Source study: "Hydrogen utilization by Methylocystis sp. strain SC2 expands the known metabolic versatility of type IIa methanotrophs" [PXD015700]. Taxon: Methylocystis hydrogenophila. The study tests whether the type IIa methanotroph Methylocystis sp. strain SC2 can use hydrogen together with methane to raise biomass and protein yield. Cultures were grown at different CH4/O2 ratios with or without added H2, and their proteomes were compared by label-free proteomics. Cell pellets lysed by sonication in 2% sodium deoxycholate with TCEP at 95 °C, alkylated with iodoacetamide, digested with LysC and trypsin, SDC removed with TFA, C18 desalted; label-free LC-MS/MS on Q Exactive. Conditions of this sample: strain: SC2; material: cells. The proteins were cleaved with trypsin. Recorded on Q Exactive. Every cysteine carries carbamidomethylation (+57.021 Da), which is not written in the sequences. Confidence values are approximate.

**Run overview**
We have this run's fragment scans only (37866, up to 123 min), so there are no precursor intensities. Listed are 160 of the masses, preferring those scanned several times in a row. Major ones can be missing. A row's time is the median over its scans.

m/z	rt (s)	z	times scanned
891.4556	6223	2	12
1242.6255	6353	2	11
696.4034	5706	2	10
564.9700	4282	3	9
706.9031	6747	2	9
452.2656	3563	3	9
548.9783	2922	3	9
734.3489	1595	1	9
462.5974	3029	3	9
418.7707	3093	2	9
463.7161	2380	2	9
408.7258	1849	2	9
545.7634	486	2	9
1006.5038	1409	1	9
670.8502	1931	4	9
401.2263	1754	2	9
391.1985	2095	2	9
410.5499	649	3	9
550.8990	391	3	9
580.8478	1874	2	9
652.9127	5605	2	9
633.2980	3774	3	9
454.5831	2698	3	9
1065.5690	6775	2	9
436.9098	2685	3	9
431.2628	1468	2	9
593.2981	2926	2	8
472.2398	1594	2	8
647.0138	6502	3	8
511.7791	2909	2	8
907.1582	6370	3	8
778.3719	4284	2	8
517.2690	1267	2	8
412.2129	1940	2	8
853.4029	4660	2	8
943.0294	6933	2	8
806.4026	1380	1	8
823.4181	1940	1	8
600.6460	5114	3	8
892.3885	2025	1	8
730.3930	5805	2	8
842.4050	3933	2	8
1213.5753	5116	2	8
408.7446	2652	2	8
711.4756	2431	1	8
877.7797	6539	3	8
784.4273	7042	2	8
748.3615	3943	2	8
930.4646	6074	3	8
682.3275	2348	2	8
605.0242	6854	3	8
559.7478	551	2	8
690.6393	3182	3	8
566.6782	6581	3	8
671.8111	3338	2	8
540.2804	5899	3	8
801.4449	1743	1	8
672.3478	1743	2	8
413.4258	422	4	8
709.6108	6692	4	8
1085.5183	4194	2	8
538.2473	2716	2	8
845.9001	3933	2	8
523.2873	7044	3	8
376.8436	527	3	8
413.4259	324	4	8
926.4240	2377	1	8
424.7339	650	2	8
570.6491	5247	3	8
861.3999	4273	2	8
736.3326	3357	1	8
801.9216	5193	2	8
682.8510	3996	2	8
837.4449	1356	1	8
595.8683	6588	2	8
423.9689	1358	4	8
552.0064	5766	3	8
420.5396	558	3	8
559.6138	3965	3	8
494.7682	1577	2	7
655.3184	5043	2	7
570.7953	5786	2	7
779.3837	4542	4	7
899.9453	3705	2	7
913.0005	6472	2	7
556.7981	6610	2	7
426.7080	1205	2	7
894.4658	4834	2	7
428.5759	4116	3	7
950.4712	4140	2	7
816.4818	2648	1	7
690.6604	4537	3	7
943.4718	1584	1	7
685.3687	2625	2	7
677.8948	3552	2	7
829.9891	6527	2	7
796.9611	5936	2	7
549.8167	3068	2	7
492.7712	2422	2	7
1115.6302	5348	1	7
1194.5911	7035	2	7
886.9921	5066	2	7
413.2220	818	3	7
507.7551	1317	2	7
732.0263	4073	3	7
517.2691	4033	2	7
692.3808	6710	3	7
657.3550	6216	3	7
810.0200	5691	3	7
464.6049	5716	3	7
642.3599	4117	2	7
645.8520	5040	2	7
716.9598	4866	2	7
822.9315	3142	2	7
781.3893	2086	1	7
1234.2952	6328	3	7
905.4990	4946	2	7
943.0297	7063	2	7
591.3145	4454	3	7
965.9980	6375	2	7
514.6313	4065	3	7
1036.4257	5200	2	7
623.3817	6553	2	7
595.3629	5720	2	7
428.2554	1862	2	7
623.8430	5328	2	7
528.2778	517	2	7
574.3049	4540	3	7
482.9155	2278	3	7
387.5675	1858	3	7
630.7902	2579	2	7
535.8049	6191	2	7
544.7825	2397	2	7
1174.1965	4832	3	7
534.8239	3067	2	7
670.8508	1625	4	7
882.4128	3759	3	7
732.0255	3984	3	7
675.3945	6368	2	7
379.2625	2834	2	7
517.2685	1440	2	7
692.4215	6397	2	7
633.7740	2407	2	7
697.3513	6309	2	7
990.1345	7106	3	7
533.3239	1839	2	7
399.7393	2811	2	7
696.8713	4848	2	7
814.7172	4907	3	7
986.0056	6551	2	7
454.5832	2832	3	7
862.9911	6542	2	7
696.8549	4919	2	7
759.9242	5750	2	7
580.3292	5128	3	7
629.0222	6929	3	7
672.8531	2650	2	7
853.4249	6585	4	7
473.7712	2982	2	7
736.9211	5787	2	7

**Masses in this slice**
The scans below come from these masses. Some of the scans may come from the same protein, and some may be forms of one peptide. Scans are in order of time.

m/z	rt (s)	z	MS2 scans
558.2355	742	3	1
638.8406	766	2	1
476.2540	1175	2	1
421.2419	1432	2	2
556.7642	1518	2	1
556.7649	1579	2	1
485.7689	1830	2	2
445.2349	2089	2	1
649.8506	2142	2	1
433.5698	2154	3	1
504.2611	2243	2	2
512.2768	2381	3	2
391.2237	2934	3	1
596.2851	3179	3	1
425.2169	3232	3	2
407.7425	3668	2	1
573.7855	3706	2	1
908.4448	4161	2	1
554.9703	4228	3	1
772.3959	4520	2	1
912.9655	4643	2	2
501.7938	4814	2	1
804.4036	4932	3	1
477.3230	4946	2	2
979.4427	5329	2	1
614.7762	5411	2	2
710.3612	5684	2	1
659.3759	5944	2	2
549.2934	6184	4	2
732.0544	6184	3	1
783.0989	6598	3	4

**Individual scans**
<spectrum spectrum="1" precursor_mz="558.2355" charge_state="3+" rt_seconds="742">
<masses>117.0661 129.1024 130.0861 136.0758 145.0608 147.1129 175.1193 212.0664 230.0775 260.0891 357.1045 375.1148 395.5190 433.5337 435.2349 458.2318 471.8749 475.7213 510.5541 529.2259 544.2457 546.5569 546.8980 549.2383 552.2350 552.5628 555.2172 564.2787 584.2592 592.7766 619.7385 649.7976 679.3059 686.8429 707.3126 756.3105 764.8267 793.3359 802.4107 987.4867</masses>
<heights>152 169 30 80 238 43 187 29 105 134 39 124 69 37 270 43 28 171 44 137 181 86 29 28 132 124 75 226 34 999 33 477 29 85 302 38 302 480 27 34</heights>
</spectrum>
Candidates:
1. SGDDNPHRDDEPYR (confidence 0.99)
From: Phosphoenolpyruvate carboxylase (ppc, A0ABX6EIP3, Methylocystis rosea)
Labelled peaks:
a2	117.0661
imm(Y)	136.0758
b2	145.0608
y1	175.1193
internal-DN	230.0775
b3	260.0891
b4-H2O	357.1045
b4	375.1148
y3	435.2349
y11 3+	471.8749
y7 2+	475.7213
y13 3+	529.2259
y8 2+	544.2457
precursor-H2O 3+	552.2350
precursor-NH3 3+	552.5628
b10 2+	555.2172
y4	564.2787
y9-NH3 2+	584.2592
y9 2+	592.7766
b11 2+	619.7385
y10 2+	649.7976
y5	679.3059
y11 2+	707.3126
y12-NH3 2+	756.3105
y12 2+	764.8267
y13 2+	793.3359

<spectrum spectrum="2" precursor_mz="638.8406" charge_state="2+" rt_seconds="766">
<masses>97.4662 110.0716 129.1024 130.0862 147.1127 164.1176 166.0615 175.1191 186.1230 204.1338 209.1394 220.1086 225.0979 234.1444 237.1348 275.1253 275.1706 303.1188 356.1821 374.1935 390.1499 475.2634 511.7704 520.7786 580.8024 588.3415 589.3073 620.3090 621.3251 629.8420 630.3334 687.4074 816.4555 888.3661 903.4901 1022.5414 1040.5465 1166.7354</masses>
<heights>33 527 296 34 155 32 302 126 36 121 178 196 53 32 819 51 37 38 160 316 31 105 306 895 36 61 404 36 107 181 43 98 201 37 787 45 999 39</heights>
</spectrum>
Candidates:
1. VHHSEVIATQR (confidence 0.99)
From: Phosphoenolpyruvate carboxylase (ppc, A0ABX6EIP3, Methylocystis rosea)
Labelled peaks:
imm(H)	110.0716
y1	175.1191
a2	209.1394
internal-HS	225.0979
b2	237.1348
internal-HH	275.1253
b3-H2O	356.1821
b3	374.1935
y4	475.2634
y9-H2O 2+	511.7704
y9 2+	520.7786
y5	588.3415
y10 2+	589.3073
precursor-H2O 2+	629.8420
precursor-NH3 2+	630.3334
y6	687.4074
y7	816.4555
y8	903.4901
y9-H2O	1022.5414
y9	1040.5465

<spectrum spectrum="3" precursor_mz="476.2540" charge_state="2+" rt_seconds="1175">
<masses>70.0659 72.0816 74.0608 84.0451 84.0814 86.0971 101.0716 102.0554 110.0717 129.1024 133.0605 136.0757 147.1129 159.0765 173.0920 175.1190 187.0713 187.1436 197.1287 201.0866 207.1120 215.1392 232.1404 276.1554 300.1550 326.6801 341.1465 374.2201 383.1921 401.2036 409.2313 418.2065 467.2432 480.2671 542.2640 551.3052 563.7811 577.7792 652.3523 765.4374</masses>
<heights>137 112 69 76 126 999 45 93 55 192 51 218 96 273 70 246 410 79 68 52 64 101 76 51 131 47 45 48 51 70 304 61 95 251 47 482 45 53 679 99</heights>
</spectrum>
Candidates:
1. DALTAAPHR (confidence 0.99)
From: Magnesium transporter (F7D13_11520, A0ABX6ELH7, Methylocystis rosea)
Labelled peaks:
imm(P)	70.0659
imm(T)	74.0608
imm(L/I)	86.0971
imm(H)	110.0717
a2	159.0765
internal-TA	173.0920
y1	175.1190
b2	187.0713
internal-LT-CO	187.1436
internal-LT-H2O	197.1287
internal-LT	215.1392
y5 2+	276.1554
b3	300.1550
y6 2+	326.6801
y7-H2O 2+	374.2201
b4-H2O	383.1921
b4	401.2036
y3	409.2313
y4	480.2671
y5	551.3052
y6	652.3523
y7	765.4374

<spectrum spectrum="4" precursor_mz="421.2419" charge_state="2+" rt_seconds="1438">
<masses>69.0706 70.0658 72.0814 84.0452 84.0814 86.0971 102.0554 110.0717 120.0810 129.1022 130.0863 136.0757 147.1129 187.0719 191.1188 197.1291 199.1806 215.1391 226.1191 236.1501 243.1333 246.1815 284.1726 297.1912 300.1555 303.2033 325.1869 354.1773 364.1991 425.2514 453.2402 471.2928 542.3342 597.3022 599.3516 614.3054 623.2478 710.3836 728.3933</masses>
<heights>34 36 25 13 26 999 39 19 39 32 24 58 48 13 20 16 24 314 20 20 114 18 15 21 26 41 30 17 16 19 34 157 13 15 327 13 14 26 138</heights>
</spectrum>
Candidates:
1. IEGAPAGVK (confidence 0.99)
From: 3-methylmercaptopropionyl-CoA dehydrogenase (EHO51_10630, A0A3G8M7I9, Methylocystis rosea)
Labelled peaks:
imm(P)	70.0658
imm(V)	72.0814
imm(E-H2O)	84.0452
imm(K-NH3)	84.0814
imm(L/I)	86.0971
imm(E)	102.0554
y1-H2O	129.1022
y1-NH3	130.0863
y1	147.1129
internal-EG	187.0719
a2	215.1391
internal-GAP	226.1191
y5 2+	236.1501
b2	243.1333
y2	246.1815
b3	300.1555
y3	303.2033
internal-PAGV	325.1869
y5	471.2928
y6	542.3342
y7	599.3516
y8-H2O	710.3836
y8	728.3933

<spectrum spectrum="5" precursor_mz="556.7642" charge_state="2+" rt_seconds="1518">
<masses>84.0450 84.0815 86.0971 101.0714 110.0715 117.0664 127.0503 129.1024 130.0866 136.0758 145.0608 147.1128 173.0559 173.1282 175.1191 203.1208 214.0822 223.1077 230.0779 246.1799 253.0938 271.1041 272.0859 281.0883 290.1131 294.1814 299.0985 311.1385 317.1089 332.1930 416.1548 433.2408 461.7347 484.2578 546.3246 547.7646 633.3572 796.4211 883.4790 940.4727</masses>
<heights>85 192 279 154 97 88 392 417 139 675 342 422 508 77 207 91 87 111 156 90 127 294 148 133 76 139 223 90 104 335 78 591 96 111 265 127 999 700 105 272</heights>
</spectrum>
Candidates:
1. GDGSYSITGQK (confidence 0.99)
From: 3-methylmercaptopropionyl-CoA dehydrogenase (EHO51_10630, A0A3G8M7I9, Methylocystis rosea)
Labelled peaks:
imm(Q-NH3)	84.0450
imm(K-NH3)	84.0815
imm(L/I)	86.0971
imm(Q)	101.0714
y1-H2O	129.1024
y1-NH3	130.0866
imm(Y)	136.0758
a2	145.0608
y1	147.1128
b2	173.0559
b3	230.0779
b4-H2O	299.0985
b4	317.1089
y3	332.1930
y4	433.2408
y9-H2O 2+	461.7347
y5	546.3246
precursor-H2O 2+	547.7646
y6	633.3572
y7	796.4211
y9	940.4727

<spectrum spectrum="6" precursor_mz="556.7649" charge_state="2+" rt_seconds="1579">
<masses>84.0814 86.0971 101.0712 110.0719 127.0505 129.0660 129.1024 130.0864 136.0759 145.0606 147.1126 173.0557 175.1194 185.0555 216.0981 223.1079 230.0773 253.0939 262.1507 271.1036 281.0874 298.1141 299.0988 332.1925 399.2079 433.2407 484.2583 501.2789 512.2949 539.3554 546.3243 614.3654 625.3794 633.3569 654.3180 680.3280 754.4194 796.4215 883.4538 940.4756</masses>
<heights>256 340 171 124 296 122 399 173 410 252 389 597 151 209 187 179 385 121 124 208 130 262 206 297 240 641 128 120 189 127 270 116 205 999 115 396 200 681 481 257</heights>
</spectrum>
The same precursor as scan 5. Recurring here: scan 5's b3, y1, y3, y4, y5, y6, y7 and y9.
Candidates:
1. GDGSYSITGQK (confidence 0.99)
From: 3-methylmercaptopropionyl-CoA dehydrogenase (EHO51_10630, A0A3G8M7I9, Methylocystis rosea)
Labelled peaks:
imm(K-NH3)	84.0814
imm(L/I)	86.0971
imm(Q)	101.0712
y1-H2O	129.1024
y1-NH3	130.0864
imm(Y)	136.0759
a2	145.0606
y1	147.1126
b2	173.0557
b3	230.0773
b4-H2O	299.0988
y3	332.1925
y4	433.2407
y5	546.3243
y6	633.3569
y7	796.4215
y8	883.4538
y9	940.4756

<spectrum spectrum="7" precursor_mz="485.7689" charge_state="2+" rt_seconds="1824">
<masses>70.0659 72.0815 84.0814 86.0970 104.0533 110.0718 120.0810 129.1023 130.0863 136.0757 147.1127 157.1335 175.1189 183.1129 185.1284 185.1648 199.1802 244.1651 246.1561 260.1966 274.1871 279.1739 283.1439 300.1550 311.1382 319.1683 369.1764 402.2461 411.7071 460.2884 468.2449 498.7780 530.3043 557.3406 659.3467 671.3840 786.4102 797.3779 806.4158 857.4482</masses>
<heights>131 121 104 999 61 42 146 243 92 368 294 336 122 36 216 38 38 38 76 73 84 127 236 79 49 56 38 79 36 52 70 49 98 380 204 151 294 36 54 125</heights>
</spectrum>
Candidates:
1. LADNPTLAR (confidence 0.99)
From: Phosphoenolpyruvate carboxylase (ppc, A0ABX6EIP3, Methylocystis rosea)
Labelled peaks:
imm(P)	70.0659
imm(L/I)	86.0970
a2	157.1335
y1	175.1189
b2	185.1284
y2	246.1561
y5 2+	279.1739
b3	300.1550
y4	460.2884
y5	557.3406
y6	671.3840
y7	786.4102
y8	857.4482
Another precursor seems to contribute: YFEQGVAR [z=2] - b2 311.1382, y4 402.2461, y5 530.3043, y6 659.3467, y7 806.4158

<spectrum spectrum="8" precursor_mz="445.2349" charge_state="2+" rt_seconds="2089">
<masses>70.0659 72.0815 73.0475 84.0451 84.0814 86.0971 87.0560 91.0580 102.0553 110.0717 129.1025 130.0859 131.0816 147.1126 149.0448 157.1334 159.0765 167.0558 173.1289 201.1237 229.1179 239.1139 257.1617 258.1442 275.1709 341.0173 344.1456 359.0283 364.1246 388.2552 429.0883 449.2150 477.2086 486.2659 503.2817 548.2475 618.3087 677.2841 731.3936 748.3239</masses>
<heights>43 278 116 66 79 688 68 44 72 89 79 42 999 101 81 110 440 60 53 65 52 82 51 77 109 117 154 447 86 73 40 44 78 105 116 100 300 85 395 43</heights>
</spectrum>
Candidates:
1. SALDDLQK (confidence 0.99)
From: 3-methylmercaptopropionyl-CoA dehydrogenase (EHO51_10630, A0A3G8M7I9, Methylocystis rosea)
Labelled peaks:
imm(Q-NH3)	84.0451
imm(K-NH3)	84.0814
imm(L/I)	86.0971
y1-H2O	129.1025
y1-NH3	130.0859
a2	131.0816
y1	147.1126
b2	159.0765
internal-LD-CO	201.1237
internal-LD	229.1179
y2-H2O	257.1617
y2-NH3	258.1442
y2	275.1709
internal-LDD	344.1456
y3	388.2552
y4	503.2817
y5	618.3087
y6	731.3936

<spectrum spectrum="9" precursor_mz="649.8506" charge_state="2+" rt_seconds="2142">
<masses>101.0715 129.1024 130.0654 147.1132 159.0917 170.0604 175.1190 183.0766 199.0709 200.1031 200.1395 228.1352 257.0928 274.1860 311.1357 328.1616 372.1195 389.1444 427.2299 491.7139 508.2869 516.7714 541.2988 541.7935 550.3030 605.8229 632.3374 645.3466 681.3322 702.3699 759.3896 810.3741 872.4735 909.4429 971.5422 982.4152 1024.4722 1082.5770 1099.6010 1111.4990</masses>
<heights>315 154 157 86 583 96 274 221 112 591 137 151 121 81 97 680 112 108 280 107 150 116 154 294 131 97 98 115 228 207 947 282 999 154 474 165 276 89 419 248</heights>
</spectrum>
Candidates:
1. AQQVLGGHGYIR (confidence 0.99)
From: 3-methylmercaptopropionyl-CoA dehydrogenase (EHO51_10630, A0A3G8M7I9, Methylocystis rosea)
Labelled peaks:
imm(Q)	101.0715
y1	175.1190
b2-NH3	183.0766
b2	200.1031
internal-QV-CO	200.1395
internal-QV	228.1352
b3-NH3	311.1357
b3	328.1616
b4	427.2299
y4	508.2869
y10-NH3 2+	541.7935
y10 2+	550.3030
y11-NH3 2+	605.8229
y5	645.3466
y6	702.3699
y7	759.3896
y8	872.4735
y9	971.5422
y10-NH3	1082.5770
y10	1099.6010

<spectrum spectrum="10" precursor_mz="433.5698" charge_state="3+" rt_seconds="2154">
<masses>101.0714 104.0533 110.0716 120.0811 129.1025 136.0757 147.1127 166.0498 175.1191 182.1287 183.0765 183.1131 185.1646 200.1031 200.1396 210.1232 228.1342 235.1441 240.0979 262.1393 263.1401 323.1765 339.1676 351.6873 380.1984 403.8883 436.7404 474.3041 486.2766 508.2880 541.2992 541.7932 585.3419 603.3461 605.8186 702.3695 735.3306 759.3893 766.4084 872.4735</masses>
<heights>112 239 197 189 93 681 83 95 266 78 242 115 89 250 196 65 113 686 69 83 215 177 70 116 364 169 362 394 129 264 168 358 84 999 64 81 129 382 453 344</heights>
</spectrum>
Same neutral mass as scan 9, in a different charge state and at about the same time. The peaks in common include that scan's b2, y1, y4, y6, y7 and y8.
Candidates:
1. AQQVLGGHGYIR (confidence 0.99)
From: 3-methylmercaptopropionyl-CoA dehydrogenase (EHO51_10630, A0A3G8M7I9, Methylocystis rosea)
Labelled peaks:
imm(Q)	101.0714
imm(H)	110.0716
imm(Y)	136.0757
y1	175.1191
b2-NH3	183.0765
b2	200.1031
internal-QV-CO	200.1396
internal-QV	228.1342
y5 2+	323.1765
y6 2+	351.6873
y7 2+	380.1984
y8 2+	436.7404
y9 2+	486.2766
y4	508.2880
y10-NH3 2+	541.7932
y11-NH3 2+	605.8186
y6	702.3695
y7	759.3893
y8	872.4735

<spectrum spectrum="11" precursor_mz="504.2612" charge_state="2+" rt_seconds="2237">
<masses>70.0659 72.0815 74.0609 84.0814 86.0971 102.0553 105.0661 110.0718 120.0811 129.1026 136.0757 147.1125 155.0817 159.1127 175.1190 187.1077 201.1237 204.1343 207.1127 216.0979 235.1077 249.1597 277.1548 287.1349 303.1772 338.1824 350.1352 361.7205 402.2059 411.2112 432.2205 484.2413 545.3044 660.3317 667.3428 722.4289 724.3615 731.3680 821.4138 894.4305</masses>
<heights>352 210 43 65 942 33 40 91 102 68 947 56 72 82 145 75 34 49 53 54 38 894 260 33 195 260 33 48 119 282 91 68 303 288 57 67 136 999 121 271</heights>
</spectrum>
Candidates:
1. LYADIEQR (confidence 0.99)
From: Phosphoenolpyruvate carboxylase (ppc, A0ABX6EIP3, Methylocystis rosea)
Labelled peaks:
imm(L/I)	86.0971
imm(E)	102.0553
imm(Y)	136.0757
y1	175.1190
internal-YA-CO	207.1127
internal-YA	235.1077
a2	249.1597
b2	277.1548
y2	303.1772
internal-YAD	350.1352
y3	432.2205
y4	545.3044
y5	660.3317
y6	731.3680
y7	894.4305

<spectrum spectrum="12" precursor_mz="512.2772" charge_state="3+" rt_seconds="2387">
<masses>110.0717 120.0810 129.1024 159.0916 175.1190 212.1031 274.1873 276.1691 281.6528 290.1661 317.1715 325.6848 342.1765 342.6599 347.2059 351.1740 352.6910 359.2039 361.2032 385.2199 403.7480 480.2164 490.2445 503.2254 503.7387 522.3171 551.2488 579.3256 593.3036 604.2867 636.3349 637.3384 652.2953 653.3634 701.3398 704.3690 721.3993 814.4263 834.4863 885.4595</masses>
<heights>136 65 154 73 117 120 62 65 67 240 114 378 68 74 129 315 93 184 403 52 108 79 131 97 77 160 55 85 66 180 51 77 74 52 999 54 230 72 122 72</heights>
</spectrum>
Candidates:
1. KIEAHAAIPNMPSR (confidence 0.99)
From: Peptidase M48 (EHO51_13995, A0A3G8M6W9, Methylocystis rosea)
Labelled peaks:
imm(H)	110.0717
y1	175.1190
internal-PN	212.1031
b5-NH3 2+	281.6528
b5 2+	290.1661
b6-NH3 2+	317.1715
b6 2+	325.6848
y3-NH3	342.1765
y6-NH3 2+	342.6599
y6 2+	351.1740
b7-NH3 2+	352.6910
y3	359.2039
b7 2+	361.2032
y4	490.2445
b5	579.3256
y5	604.2867
b12 2+	637.3384
y6	701.3398
b7-NH3	704.3690
b7	721.3993
y7	814.4263
b8	834.4863
y8	885.4595

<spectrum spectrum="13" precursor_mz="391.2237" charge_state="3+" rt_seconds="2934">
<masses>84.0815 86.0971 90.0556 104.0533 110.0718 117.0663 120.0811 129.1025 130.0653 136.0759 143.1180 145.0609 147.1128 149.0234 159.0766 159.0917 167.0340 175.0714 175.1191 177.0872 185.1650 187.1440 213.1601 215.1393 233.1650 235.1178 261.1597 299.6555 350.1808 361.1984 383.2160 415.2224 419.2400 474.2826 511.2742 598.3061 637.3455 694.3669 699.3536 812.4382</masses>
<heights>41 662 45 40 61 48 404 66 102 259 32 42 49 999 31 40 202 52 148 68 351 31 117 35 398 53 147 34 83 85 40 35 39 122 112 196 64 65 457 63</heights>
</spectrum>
Candidates:
1. VLFITSGAAHR (confidence 0.99)
From: SDR family NAD(P)-dependent oxidoreductase (F7D13_02800, A0ABX6EDX6, Methylocystis rosea)
Labelled peaks:
imm(L/I)	86.0971
imm(H)	110.0718
internal-SG-CO	117.0663
imm(F)	120.0811
internal-SG	145.0609
y1	175.1191
a2	185.1650
internal-IT-CO	187.1440
b2	213.1601
internal-IT	215.1393
internal-LF-CO	233.1650
internal-LF	261.1597
y6 2+	299.6555
y7 2+	350.1808
y3	383.2160
y5	511.2742
y6	598.3061
y7	699.3536
y8	812.4382

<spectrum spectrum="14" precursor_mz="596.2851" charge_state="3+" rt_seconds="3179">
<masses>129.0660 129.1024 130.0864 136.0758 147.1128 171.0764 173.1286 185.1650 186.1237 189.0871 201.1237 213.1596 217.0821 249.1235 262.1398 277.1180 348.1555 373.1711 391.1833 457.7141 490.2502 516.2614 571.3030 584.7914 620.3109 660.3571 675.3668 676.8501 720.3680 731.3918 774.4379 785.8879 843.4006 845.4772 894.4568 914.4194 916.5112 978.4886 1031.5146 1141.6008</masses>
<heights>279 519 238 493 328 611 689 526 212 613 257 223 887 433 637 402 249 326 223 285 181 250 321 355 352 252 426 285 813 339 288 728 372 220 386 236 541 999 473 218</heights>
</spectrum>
Candidates:
1. TDMSIAHHYAGLVEDK (confidence 0.99)
From: Phosphoenolpyruvate carboxylase (ppc, A0ABX6EIP3, Methylocystis rosea)
Labelled peaks:
internal-AG	129.0660
y1-H2O	129.1024
y1-NH3	130.0864
imm(Y)	136.0758
y1	147.1128
internal-SI-CO	173.1286
internal-LV-CO	185.1650
a2	189.0871
internal-SI	201.1237
internal-LV	213.1596
b2	217.0821
y2	262.1398
y3-H2O	373.1711
y3	391.1833
y4	490.2502
y9 2+	516.2614
y10 2+	584.7914
y11 2+	620.3109
y6	660.3571
y12 2+	676.8501
y13 2+	720.3680
y7	731.3918
y14 2+	785.8879
y15 2+	843.4006
y8	894.4568
y9	1031.5146

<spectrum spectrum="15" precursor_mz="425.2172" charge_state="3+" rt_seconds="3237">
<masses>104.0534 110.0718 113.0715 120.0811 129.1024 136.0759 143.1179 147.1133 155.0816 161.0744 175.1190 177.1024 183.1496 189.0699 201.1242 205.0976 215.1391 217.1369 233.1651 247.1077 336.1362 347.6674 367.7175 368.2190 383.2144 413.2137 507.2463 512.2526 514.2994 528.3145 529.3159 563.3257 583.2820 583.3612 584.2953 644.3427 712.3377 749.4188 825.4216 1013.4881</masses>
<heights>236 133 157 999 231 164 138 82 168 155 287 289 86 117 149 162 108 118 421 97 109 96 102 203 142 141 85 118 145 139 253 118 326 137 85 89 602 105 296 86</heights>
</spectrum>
Candidates:
1. IFGMIEAEHAR (confidence 0.99)
From: Phosphoenolpyruvate carboxylase (ppc, A0ABX6EIP3, Methylocystis rosea)
Labelled peaks:
imm(M)	104.0534
imm(H)	110.0718
imm(F)	120.0811
internal-GM-CO	161.0744
y1	175.1190
internal-FG-CO	177.1024
internal-GM	189.0699
internal-FG	205.0976
a2	233.1651
internal-FGM	336.1362
y6-H2O 2+	347.6674
y3	383.2144
y7 2+	413.2137
y9 2+	507.2463
y4	512.2526
y6	712.3377
y7	825.4216
y9	1013.4881

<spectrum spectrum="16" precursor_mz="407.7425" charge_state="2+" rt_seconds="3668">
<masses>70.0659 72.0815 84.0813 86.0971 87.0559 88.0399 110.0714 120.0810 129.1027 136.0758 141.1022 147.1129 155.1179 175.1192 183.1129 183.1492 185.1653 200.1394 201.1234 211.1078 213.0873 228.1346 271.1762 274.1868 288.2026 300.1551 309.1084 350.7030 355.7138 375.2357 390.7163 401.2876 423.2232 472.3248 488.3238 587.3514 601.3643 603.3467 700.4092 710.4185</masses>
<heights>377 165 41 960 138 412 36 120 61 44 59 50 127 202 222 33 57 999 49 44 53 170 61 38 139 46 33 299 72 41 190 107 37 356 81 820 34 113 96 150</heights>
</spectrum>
Candidates:
1. NLDALLR (confidence 0.90)
From: Phosphoenolpyruvate carboxylase (ppc, A0ABX6EIP3, Methylocystis rosea)
Labelled peaks:
imm(L/I)	86.0971
a1	87.0559
imm(D)	88.0399
y1	175.1192
a2	200.1394
b2-NH3	211.1078
b2	228.1346
y2-NH3	271.1762
y2	288.2026
internal-LDA	300.1551
y3	401.2876
y4	472.3248
y5	587.3514

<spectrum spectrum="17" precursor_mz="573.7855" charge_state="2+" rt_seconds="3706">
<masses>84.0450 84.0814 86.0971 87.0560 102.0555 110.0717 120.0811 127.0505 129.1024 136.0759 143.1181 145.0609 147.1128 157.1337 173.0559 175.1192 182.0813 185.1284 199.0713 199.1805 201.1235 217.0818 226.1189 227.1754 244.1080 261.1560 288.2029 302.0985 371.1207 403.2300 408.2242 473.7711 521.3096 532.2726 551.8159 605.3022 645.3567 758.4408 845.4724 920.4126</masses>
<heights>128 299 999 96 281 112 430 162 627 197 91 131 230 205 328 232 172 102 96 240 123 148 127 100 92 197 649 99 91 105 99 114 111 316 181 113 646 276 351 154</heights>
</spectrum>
Candidates: no reliable match

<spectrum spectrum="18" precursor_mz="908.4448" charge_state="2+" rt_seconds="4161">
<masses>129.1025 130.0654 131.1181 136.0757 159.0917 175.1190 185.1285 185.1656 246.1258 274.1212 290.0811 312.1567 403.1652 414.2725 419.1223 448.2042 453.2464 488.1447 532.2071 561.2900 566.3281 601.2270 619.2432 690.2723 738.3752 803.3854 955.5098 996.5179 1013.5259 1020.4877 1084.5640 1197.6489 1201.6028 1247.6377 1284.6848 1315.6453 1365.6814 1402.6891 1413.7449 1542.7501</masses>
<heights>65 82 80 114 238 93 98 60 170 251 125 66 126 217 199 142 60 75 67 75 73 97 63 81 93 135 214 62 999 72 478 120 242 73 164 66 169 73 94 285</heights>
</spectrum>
Candidates: no confident match

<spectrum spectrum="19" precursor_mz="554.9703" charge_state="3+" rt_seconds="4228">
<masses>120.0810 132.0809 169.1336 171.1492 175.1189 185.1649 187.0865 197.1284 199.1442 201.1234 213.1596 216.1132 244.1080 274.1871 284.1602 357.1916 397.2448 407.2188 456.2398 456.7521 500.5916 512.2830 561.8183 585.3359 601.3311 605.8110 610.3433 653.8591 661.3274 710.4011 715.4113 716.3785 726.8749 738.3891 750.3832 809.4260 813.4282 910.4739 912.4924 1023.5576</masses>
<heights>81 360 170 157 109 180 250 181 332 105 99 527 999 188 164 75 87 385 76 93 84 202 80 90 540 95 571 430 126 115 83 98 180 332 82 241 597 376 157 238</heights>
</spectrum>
Candidates:
1. GWISPVLTAHPTEVR (confidence 0.99)
From: Phosphoenolpyruvate carboxylase (ppc, A0ABX6EIP3, Methylocystis rosea)
Labelled peaks:
internal-PV-CO	169.1336
y1	175.1189
internal-VL-CO	185.1649
internal-PV	197.1284
internal-IS	201.1234
internal-VL	213.1596
a2	216.1132
b2	244.1080
y2	274.1871
internal-SPV	284.1602
b3	357.1916
internal-ISPV	397.2448
y9 2+	512.2830
y10 2+	561.8183
y5	601.3311
y11 2+	610.3433
y12 2+	653.8591
y13 2+	710.4011
y6	738.3891
y7	809.4260
y8	910.4739
y9	1023.5576
Another precursor seems to contribute: VVVPMEALPR [z=2] - b2 199.1442, y5 585.3359, y6 716.3785, y7 813.4282, y8 912.4924

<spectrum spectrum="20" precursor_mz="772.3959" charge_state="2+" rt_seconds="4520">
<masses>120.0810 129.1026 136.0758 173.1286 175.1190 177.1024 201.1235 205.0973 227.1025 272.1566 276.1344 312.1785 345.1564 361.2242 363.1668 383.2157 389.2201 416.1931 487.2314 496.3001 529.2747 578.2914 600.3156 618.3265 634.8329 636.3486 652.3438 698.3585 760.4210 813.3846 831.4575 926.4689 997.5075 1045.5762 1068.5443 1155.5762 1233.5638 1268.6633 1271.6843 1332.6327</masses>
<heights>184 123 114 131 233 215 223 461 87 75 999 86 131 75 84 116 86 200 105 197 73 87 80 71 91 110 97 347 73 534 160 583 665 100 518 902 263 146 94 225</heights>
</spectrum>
Candidates:
1. GFALSAALDSDIAHR (confidence 0.99)
From: 3-methylmercaptopropionyl-CoA dehydrogenase (EHO51_10630, A0A3G8M7I9, Methylocystis rosea)
Labelled peaks:
imm(F)	120.0810
internal-LS-CO	173.1286
y1	175.1190
a2	177.1024
internal-LS	201.1235
b2	205.0973
b3	276.1344
y2	312.1785
a4	361.2242
y3	383.2157
b4	389.2201
y4	496.3001
b6-H2O	529.2747
y11 2+	578.2914
b7-H2O	600.3156
b7	618.3265
y12 2+	634.8329
y6	698.3585
y7	813.3846
y8	926.4689
y9	997.5075
y10	1068.5443
y11	1155.5762
y12	1268.6633

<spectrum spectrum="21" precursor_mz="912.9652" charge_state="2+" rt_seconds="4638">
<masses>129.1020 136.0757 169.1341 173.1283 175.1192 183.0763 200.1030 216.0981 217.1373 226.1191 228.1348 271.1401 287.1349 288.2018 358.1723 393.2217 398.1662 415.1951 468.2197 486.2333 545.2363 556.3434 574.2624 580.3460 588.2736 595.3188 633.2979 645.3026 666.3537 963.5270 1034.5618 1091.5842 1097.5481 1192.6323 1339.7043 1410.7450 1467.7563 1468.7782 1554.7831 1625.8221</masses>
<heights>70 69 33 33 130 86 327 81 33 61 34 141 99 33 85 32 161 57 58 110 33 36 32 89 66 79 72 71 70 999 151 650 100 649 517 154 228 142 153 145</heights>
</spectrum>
Candidates:
1. AQASGAFTGAPSLATTFAR (confidence 0.99)
From: Phosphoenolpyruvate carboxylase (ppc, A0ABX6EIP3, Methylocystis rosea)
Labelled peaks:
y1	175.1192
b2-NH3	183.0763
b2	200.1030
internal-ASG	216.0981
internal-GAP	226.1191
b3	271.1401
internal-QAS	287.1349
b4	358.1723
y3	393.2217
b5-NH3	398.1662
b5	415.1951
b6-H2O	468.2197
b6	486.2333
y5	595.3188
b7	633.2979
y6	666.3537
y9	963.5270
y10	1034.5618
y11	1091.5842
y12	1192.6323
y13	1339.7043
y14	1410.7450
y15	1467.7563
y16	1554.7831
y17	1625.8221

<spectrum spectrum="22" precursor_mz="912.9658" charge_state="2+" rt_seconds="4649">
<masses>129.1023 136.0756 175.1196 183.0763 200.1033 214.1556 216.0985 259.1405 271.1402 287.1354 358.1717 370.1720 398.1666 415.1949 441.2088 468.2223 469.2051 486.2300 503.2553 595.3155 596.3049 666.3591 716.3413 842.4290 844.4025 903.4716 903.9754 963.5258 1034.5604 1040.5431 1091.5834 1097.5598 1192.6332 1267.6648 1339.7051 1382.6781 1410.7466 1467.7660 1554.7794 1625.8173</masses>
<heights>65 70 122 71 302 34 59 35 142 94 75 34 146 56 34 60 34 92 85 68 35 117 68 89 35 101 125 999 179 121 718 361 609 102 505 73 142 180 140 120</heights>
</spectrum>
The same precursor as scan 21 and at about the same time. The peaks in common include that scan's y10, y11, y12, y13, y14, y15, y16 and y17.
Candidates:
1. AQASGAFTGAPSLATTFAR (confidence 0.99)
From: Phosphoenolpyruvate carboxylase (ppc, A0ABX6EIP3, Methylocystis rosea)
Labelled peaks:
y1	175.1196
b2-NH3	183.0763
b2	200.1033
internal-ASG	216.0985
b3	271.1402
internal-QAS	287.1354
b4	358.1717
b5-NH3	398.1666
b5	415.1949
b6-H2O	468.2223
b6-NH3	469.2051
b6	486.2300
y5	595.3155
y6	666.3591
b8-H2O	716.3413
b10-H2O	844.4025
precursor-H2O 2+	903.9754
y9	963.5258
y10	1034.5604
y11	1091.5834
y12	1192.6332
y13	1339.7051
y14	1410.7466
y15	1467.7660
y16	1554.7794
y17	1625.8173

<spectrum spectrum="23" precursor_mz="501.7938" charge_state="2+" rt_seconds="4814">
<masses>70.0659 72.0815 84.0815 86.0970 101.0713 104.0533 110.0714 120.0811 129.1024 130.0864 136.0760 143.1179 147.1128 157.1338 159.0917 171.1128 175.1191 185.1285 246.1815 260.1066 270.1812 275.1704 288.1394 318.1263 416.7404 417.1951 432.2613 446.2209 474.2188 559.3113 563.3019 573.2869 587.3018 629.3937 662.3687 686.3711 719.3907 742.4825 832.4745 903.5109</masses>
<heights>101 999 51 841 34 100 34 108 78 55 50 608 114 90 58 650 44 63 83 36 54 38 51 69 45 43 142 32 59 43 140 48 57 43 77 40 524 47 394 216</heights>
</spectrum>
Candidates:
1. VALGVMWVK (confidence 0.99)
From: 3-methylmercaptopropionyl-CoA dehydrogenase (EHO51_10630, A0A3G8M7I9, Methylocystis rosea)
Labelled peaks:
imm(V)	72.0815
imm(K-NH3)	84.0815
imm(L/I)	86.0970
imm(M)	104.0533
y1-H2O	129.1024
y1-NH3	130.0864
a2	143.1179
y1	147.1128
internal-AL-CO	157.1338
imm(W)	159.0917
b2	171.1128
internal-AL	185.1285
y2	246.1815
internal-LGV	270.1812
internal-GVM	288.1394
internal-MW	318.1263
y7 2+	416.7404
internal-VMW	417.1951
y3	432.2613
internal-GVMW	474.2188
y4	563.3019
y5	662.3687
y6	719.3907
y7	832.4745
y8	903.5109

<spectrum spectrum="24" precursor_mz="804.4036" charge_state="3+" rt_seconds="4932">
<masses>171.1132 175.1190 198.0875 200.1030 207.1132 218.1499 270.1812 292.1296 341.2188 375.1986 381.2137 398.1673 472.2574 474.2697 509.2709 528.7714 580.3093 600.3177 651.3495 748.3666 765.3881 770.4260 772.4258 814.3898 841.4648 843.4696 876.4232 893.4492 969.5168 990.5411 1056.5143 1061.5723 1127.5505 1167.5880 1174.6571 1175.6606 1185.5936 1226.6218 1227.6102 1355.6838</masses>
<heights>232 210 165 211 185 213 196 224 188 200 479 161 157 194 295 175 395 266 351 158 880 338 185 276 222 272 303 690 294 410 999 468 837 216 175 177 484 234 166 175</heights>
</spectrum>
Candidates:
1. LGVAMQGLAQSEVAYQNAAQYAK (confidence 0.99)
From: 3-methylmercaptopropionyl-CoA dehydrogenase (EHO51_10630, A0A3G8M7I9, Methylocystis rosea)
Labelled peaks:
b2	171.1132
internal-AQ	200.1030
y2	218.1499
b3	270.1812
internal-YQ	292.1296
b4	341.2188
y3	381.2137
b5	472.2574
y4	509.2709
y5	580.3093
b6	600.3177
y6	651.3495
y7-NH3	748.3666
y7	765.3881
b8	770.4260
b9	841.4648
y8-NH3	876.4232
y8	893.4492
b10	969.5168
y9	1056.5143
y10	1127.5505
b12-H2O	1167.5880
b12	1185.5936
y11	1226.6218
b14	1355.6838

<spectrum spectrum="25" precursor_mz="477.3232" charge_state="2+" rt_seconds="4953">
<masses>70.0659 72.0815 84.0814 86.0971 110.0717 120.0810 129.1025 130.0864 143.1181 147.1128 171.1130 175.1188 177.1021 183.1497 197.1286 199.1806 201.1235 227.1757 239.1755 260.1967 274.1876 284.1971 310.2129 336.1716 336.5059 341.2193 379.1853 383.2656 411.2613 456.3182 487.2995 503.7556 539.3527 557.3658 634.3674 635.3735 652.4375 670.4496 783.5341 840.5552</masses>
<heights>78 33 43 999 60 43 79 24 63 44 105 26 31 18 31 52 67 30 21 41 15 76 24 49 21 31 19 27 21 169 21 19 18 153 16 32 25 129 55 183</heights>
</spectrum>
Candidates:
1. LGLLTPVLK (confidence 0.99)
From: 3-methylmercaptopropionyl-CoA dehydrogenase (EHO51_10630, A0A3G8M7I9, Methylocystis rosea)
Labelled peaks:
imm(P)	70.0659
imm(V)	72.0815
imm(K-NH3)	84.0814
imm(L/I)	86.0971
y1-H2O	129.1025
y1-NH3	130.0864
a2	143.1181
y1	147.1128
b2	171.1130
internal-PV	197.1286
internal-LL-CO	199.1806
internal-LL	227.1757
y2	260.1967
b3	284.1971
internal-PVL	310.2129
y7-H2O 2+	383.2656
internal-LTPV	411.2613
y4	456.3182
y5-H2O	539.3527
y5	557.3658
y6-H2O	652.4375
y6	670.4496
y7	783.5341
y8	840.5552

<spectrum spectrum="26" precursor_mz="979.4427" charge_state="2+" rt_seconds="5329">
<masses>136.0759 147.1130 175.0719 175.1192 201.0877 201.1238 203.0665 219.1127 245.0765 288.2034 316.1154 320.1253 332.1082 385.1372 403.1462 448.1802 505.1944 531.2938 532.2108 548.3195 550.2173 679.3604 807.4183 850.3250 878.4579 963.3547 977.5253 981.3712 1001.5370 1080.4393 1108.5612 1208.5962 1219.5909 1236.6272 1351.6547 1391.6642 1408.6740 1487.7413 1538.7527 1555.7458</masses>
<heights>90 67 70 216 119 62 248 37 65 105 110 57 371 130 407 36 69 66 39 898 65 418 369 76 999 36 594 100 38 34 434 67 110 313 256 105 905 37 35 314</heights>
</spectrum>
Candidates:
1. SDEAFGDQMVAQMPYLR (confidence 0.99)
From: RNA polymerase sigma factor (F7D13_08390, A0ABX6EJ65, Methylocystis rosea)
Labelled peaks:
imm(Y)	136.0759
a2	175.0719
y1	175.1192
internal-EA	201.0877
b2	203.0665
internal-AF	219.1127
internal-DE	245.0765
y2	288.2034
internal-DEA	316.1154
internal-FGD	320.1253
b3	332.1082
b4-H2O	385.1372
b4	403.1462
internal-FGDQ	448.1802
y4-NH3	531.2938
b5-H2O	532.2108
y4	548.3195
b5	550.2173
y5	679.3604
y6	807.4183
b8	850.3250
y7	878.4579
b9-H2O	963.3547
y8	977.5253
b9	981.3712
b10	1080.4393
y9	1108.5612
y10-NH3	1219.5909
y10	1236.6272
y11	1351.6547
y12	1408.6740
y13	1555.7458

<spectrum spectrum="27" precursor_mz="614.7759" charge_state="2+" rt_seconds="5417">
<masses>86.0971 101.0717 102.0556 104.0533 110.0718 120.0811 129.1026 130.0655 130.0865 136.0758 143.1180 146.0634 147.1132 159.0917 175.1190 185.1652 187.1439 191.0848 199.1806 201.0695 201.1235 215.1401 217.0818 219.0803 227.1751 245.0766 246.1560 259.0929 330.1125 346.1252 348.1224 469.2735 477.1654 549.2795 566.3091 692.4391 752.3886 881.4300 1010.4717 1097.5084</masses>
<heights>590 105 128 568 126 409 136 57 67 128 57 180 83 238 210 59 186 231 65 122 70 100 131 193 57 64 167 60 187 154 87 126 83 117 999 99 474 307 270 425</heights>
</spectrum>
Candidates:
1. MSEEWPFFR (confidence 0.99)
From: Phosphoenolpyruvate carboxylase (ppc, A0ABX6EIP3, Methylocystis rosea)
Labelled peaks:
imm(E)	102.0556
imm(M)	104.0533
imm(F)	120.0811
imm(W)	159.0917
y1	175.1190
a2	191.0848
b2-H2O	201.0695
internal-SE	217.0818
b2	219.0803
internal-EE	259.0929
b3-H2O	330.1125
internal-SEE	346.1252
b3	348.1224
b4	477.1654
y4-NH3	549.2795
y4	566.3091
y5	752.3886
y6	881.4300
y7	1010.4717
y8	1097.5084

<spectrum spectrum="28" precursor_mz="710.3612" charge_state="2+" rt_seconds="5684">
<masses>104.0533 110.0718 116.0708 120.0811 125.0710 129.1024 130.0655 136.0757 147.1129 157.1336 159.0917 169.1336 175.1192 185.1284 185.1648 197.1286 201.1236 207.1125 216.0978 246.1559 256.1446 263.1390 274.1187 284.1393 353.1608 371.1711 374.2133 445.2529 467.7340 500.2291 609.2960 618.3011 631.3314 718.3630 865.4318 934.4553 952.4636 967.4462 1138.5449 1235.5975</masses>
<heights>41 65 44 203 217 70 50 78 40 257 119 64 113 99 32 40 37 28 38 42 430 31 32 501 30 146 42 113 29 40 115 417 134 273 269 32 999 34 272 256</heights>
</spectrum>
Candidates:
1. AIPWSFSWAQAR (confidence 0.99)
From: Phosphoenolpyruvate carboxylase (ppc, A0ABX6EIP3, Methylocystis rosea)
Labelled peaks:
imm(F)	120.0811
a2	157.1336
imm(W)	159.0917
y1	175.1192
b2	185.1284
y2	246.1559
internal-PW-CO	256.1446
internal-WS	274.1187
internal-PW	284.1393
internal-PWS-H2O	353.1608
internal-PWS	371.1711
y3	374.2133
y4	445.2529
y8-H2O 2+	467.7340
y10-H2O 2+	609.2960
y10 2+	618.3011
y5	631.3314
y6	718.3630
y7	865.4318
y8-H2O	934.4553
y8	952.4636
y9	1138.5449
y10	1235.5975

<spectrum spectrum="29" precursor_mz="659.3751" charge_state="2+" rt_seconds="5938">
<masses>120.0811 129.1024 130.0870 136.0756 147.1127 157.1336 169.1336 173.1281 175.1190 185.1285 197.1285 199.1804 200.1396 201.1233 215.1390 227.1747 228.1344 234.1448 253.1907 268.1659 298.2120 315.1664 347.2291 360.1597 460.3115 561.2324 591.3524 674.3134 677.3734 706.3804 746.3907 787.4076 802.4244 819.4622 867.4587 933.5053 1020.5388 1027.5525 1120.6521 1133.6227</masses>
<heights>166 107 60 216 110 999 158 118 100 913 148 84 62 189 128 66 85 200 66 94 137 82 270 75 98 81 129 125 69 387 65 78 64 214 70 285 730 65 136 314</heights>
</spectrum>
Candidates:
1. ALLSNIDMILSK (confidence 0.99)
From: Phosphoenolpyruvate carboxylase (ppc, A0ABX6EIP3, Methylocystis rosea)
Labelled peaks:
y1-H2O	129.1024
y1-NH3	130.0870
y1	147.1127
a2	157.1336
internal-LS-CO	173.1281
b2	185.1285
internal-LL-CO	199.1804
internal-NI-CO	200.1396
internal-LS	201.1233
internal-LL	227.1747
internal-NI	228.1344
y2	234.1448
b3	298.2120
internal-LSN	315.1664
y3	347.2291
internal-IDM	360.1597
y4	460.3115
y5	591.3524
y6	706.3804
y7	819.4622
y8	933.5053
y9	1020.5388
y10	1133.6227

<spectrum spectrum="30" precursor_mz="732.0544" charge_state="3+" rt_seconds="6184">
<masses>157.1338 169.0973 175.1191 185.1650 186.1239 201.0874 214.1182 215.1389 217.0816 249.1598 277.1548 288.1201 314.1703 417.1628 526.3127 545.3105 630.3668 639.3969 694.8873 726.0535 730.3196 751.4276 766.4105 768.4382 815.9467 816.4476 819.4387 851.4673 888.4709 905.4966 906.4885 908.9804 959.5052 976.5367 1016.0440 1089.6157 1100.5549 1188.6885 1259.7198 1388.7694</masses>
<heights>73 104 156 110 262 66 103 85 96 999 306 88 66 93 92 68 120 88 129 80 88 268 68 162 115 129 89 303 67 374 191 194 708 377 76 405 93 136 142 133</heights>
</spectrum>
Candidates:
1. YLTDAELEAVLAHELTHIR (confidence 0.99)
From: Peptidase M48 (EHO51_13995, A0A3G8M6W9, Methylocystis rosea)
Labelled peaks:
y1	175.1191
internal-AE	201.0874
internal-LT	215.1389
internal-TD	217.0816
a2	249.1598
b2	277.1548
internal-TDA	288.1201
internal-AEL	314.1703
internal-TDAE	417.1628
y4	526.3127
y9 2+	545.3105
y11 2+	630.3668
y5	639.3969
y12 2+	694.8873
precursor-H2O 3+	726.0535
y13 2+	751.4276
y6	768.4382
y14 2+	815.9467
y14 2+ iso1	816.4476
y15 2+	851.4673
y7-NH3	888.4709
y7	905.4966
y16 2+	908.9804
y17 2+	959.5052
y8	976.5367
y18 2+	1016.0440
y9	1089.6157
y10	1188.6885
y11	1259.7198
y12	1388.7694

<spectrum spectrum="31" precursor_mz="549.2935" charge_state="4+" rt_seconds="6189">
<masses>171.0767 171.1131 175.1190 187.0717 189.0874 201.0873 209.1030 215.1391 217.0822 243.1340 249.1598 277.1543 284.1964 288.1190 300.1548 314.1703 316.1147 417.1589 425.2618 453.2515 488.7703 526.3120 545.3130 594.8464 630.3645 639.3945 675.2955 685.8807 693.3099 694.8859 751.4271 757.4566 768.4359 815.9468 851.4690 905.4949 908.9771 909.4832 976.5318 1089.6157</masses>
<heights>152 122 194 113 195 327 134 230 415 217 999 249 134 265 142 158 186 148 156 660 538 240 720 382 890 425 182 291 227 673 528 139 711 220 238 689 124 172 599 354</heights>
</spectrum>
Same neutral mass as scan 30, in a different charge state and at about the same time. Recurring here: scan 30's y9, y9 2+, y11 2+, y12 2+, y13 2+, y14 2+, y15 2+ and y16 2+.
Candidates:
1. YLTDAELEAVLAHELTHIR (confidence 0.99)
From: Peptidase M48 (EHO51_13995, A0A3G8M6W9, Methylocystis rosea)
Labelled peaks:
internal-AV	171.1131
y1	175.1190
internal-DA	187.0717
internal-TD-CO	189.0874
internal-AE	201.0873
internal-AH	209.1030
internal-LT	215.1391
internal-TD	217.0822
internal-EL	243.1340
a2	249.1598
b2	277.1543
internal-AVL	284.1964
internal-TDA	288.1190
internal-EAV	300.1548
internal-AEL	314.1703
internal-DAE	316.1147
internal-TDAE	417.1589
y3	425.2618
y7 2+	453.2515
y8 2+	488.7703
y4	526.3120
y9 2+	545.3130
y10 2+	594.8464
y11 2+	630.3645
y5	639.3945
b6-H2O	675.2955
y12-H2O 2+	685.8807
b6	693.3099
y12 2+	694.8859
y13 2+	751.4271
y6	768.4359
y14 2+	815.9468
y15 2+	851.4690
y7	905.4949
y16 2+	908.9771
y16 2+ iso1	909.4832
y8	976.5318
y9	1089.6157

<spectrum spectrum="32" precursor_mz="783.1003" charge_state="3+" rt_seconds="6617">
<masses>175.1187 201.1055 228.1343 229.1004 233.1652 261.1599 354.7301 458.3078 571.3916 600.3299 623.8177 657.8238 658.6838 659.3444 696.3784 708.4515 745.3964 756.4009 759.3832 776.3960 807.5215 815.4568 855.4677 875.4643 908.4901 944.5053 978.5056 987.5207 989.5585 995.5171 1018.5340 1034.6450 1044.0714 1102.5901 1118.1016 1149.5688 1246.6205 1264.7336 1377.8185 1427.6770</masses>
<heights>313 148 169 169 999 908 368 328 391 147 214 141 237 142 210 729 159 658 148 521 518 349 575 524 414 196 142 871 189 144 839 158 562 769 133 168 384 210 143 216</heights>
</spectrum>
Candidates:
1. IFISAGEHDLTENIVHLVLAR (confidence 0.99)
From: 3-methylmercaptopropionyl-CoA dehydrogenase (EHO51_10630, A0A3G8M7I9, Methylocystis rosea)
Labelled peaks:
y1	175.1187
internal-NI	228.1343
a2	233.1652
b2	261.1599
y6 2+	354.7301
y4	458.3078
y5	571.3916
y18 3+	658.6838
y19 3+	696.3784
y6	708.4515
y20 3+	745.3964
y7	807.5215
y14 2+	815.4568
y16 2+	908.4901
y18 2+	987.5207
y9	1034.6450
y19 2+	1044.0714
y11	1264.7336
y12	1377.8185
b13	1427.6770

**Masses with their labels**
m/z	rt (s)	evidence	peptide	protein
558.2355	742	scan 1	SGDDNPHRDDEPYR	ppc
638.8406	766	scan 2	VHHSEVIATQR	ppc
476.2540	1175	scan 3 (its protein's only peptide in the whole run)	DALTAAPHR	Magnesium transporter (A0ABX6ELH7) (rests on one peptide)
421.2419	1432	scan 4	IEGAPAGVK	3-methylmercaptopropionyl-CoA dehydrogenase (A0A3G8M7I9)
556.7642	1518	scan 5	GDGSYSITGQK	3-methylmercaptopropionyl-CoA dehydrogenase (A0A3G8M7I9)
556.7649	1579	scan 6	GDGSYSITGQK	3-methylmercaptopropionyl-CoA dehydrogenase (A0A3G8M7I9)
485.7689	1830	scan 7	LADNPTLAR	ppc
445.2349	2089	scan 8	SALDDLQK	3-methylmercaptopropionyl-CoA dehydrogenase (A0A3G8M7I9)
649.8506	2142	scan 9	AQQVLGGHGYIR	3-methylmercaptopropionyl-CoA dehydrogenase (A0A3G8M7I9)
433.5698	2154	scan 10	AQQVLGGHGYIR	3-methylmercaptopropionyl-CoA dehydrogenase (A0A3G8M7I9)
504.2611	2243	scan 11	LYADIEQR	ppc
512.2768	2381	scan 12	KIEAHAAIPNMPSR	Peptidase M48 (A0A3G8M6W9)
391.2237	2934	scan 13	VLFITSGAAHR	SDR family NAD(P)-dependent oxidoreductase (A0ABX6EDX6)
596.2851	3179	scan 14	TDMSIAHHYAGLVEDK	ppc
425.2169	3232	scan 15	IFGMIEAEHAR	ppc
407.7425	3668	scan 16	NLDALLR	ppc
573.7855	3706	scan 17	unlabelled	-
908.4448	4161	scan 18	unlabelled	-
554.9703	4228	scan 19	GWISPVLTAHPTEVR	ppc
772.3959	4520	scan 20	GFALSAALDSDIAHR	3-methylmercaptopropionyl-CoA dehydrogenase (A0A3G8M7I9)
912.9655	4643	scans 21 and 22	AQASGAFTGAPSLATTFAR	ppc
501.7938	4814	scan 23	VALGVMWVK	3-methylmercaptopropionyl-CoA dehydrogenase (A0A3G8M7I9)
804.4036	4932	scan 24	LGVAMQGLAQSEVAYQNAAQYAK	3-methylmercaptopropionyl-CoA dehydrogenase (A0A3G8M7I9)
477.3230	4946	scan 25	LGLLTPVLK	3-methylmercaptopropionyl-CoA dehydrogenase (A0A3G8M7I9)
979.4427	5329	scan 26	SDEAFGDQMVAQMPYLR	RNA polymerase sigma factor (A0ABX6EJ65)
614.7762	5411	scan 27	MSEEWPFFR	ppc
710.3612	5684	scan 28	AIPWSFSWAQAR	ppc
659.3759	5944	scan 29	ALLSNIDMILSK	ppc
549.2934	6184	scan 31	YLTDAELEAVLAHELTHIR	Peptidase M48 (A0A3G8M6W9)
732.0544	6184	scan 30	YLTDAELEAVLAHELTHIR	Peptidase M48 (A0A3G8M6W9)
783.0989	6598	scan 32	IFISAGEHDLTENIVHLVLAR	3-methylmercaptopropionyl-CoA dehydrogenase (A0A3G8M7I9)

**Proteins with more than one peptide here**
- Scans 1, 2, 7, 11, 14, 15, 16, 19, 21, 22, 27, 28 and 29: 12 peptides of Phosphoenolpyruvate carboxylase (ppc, A0ABX6EIP3, Methylocystis rosea). These scans cover residues 79-85, 121-139, 157-171, 247-254, 331-344, 396-406, 768-779, 810-846, 852-862 and 877-885 of its 936 residues.
- Scans 4, 5, 6, 8, 9, 10, 20, 23, 24, 25 and 32: 9 peptides of 3-methylmercaptopropionyl-CoA dehydrogenase (EHO51_10630, A0A3G8M7I9, Methylocystis rosea). These scans cover residues 185-225, 297-319, 362-376, 390-398, 412-423, 493-500 and 530-538 of its 597 residues.
- Scans 12, 30 and 31: 2 peptides of Peptidase M48 (EHO51_13995, A0A3G8M6W9, Methylocystis rosea). These scans cover residues 154-172 and 276-289 of its 372 residues.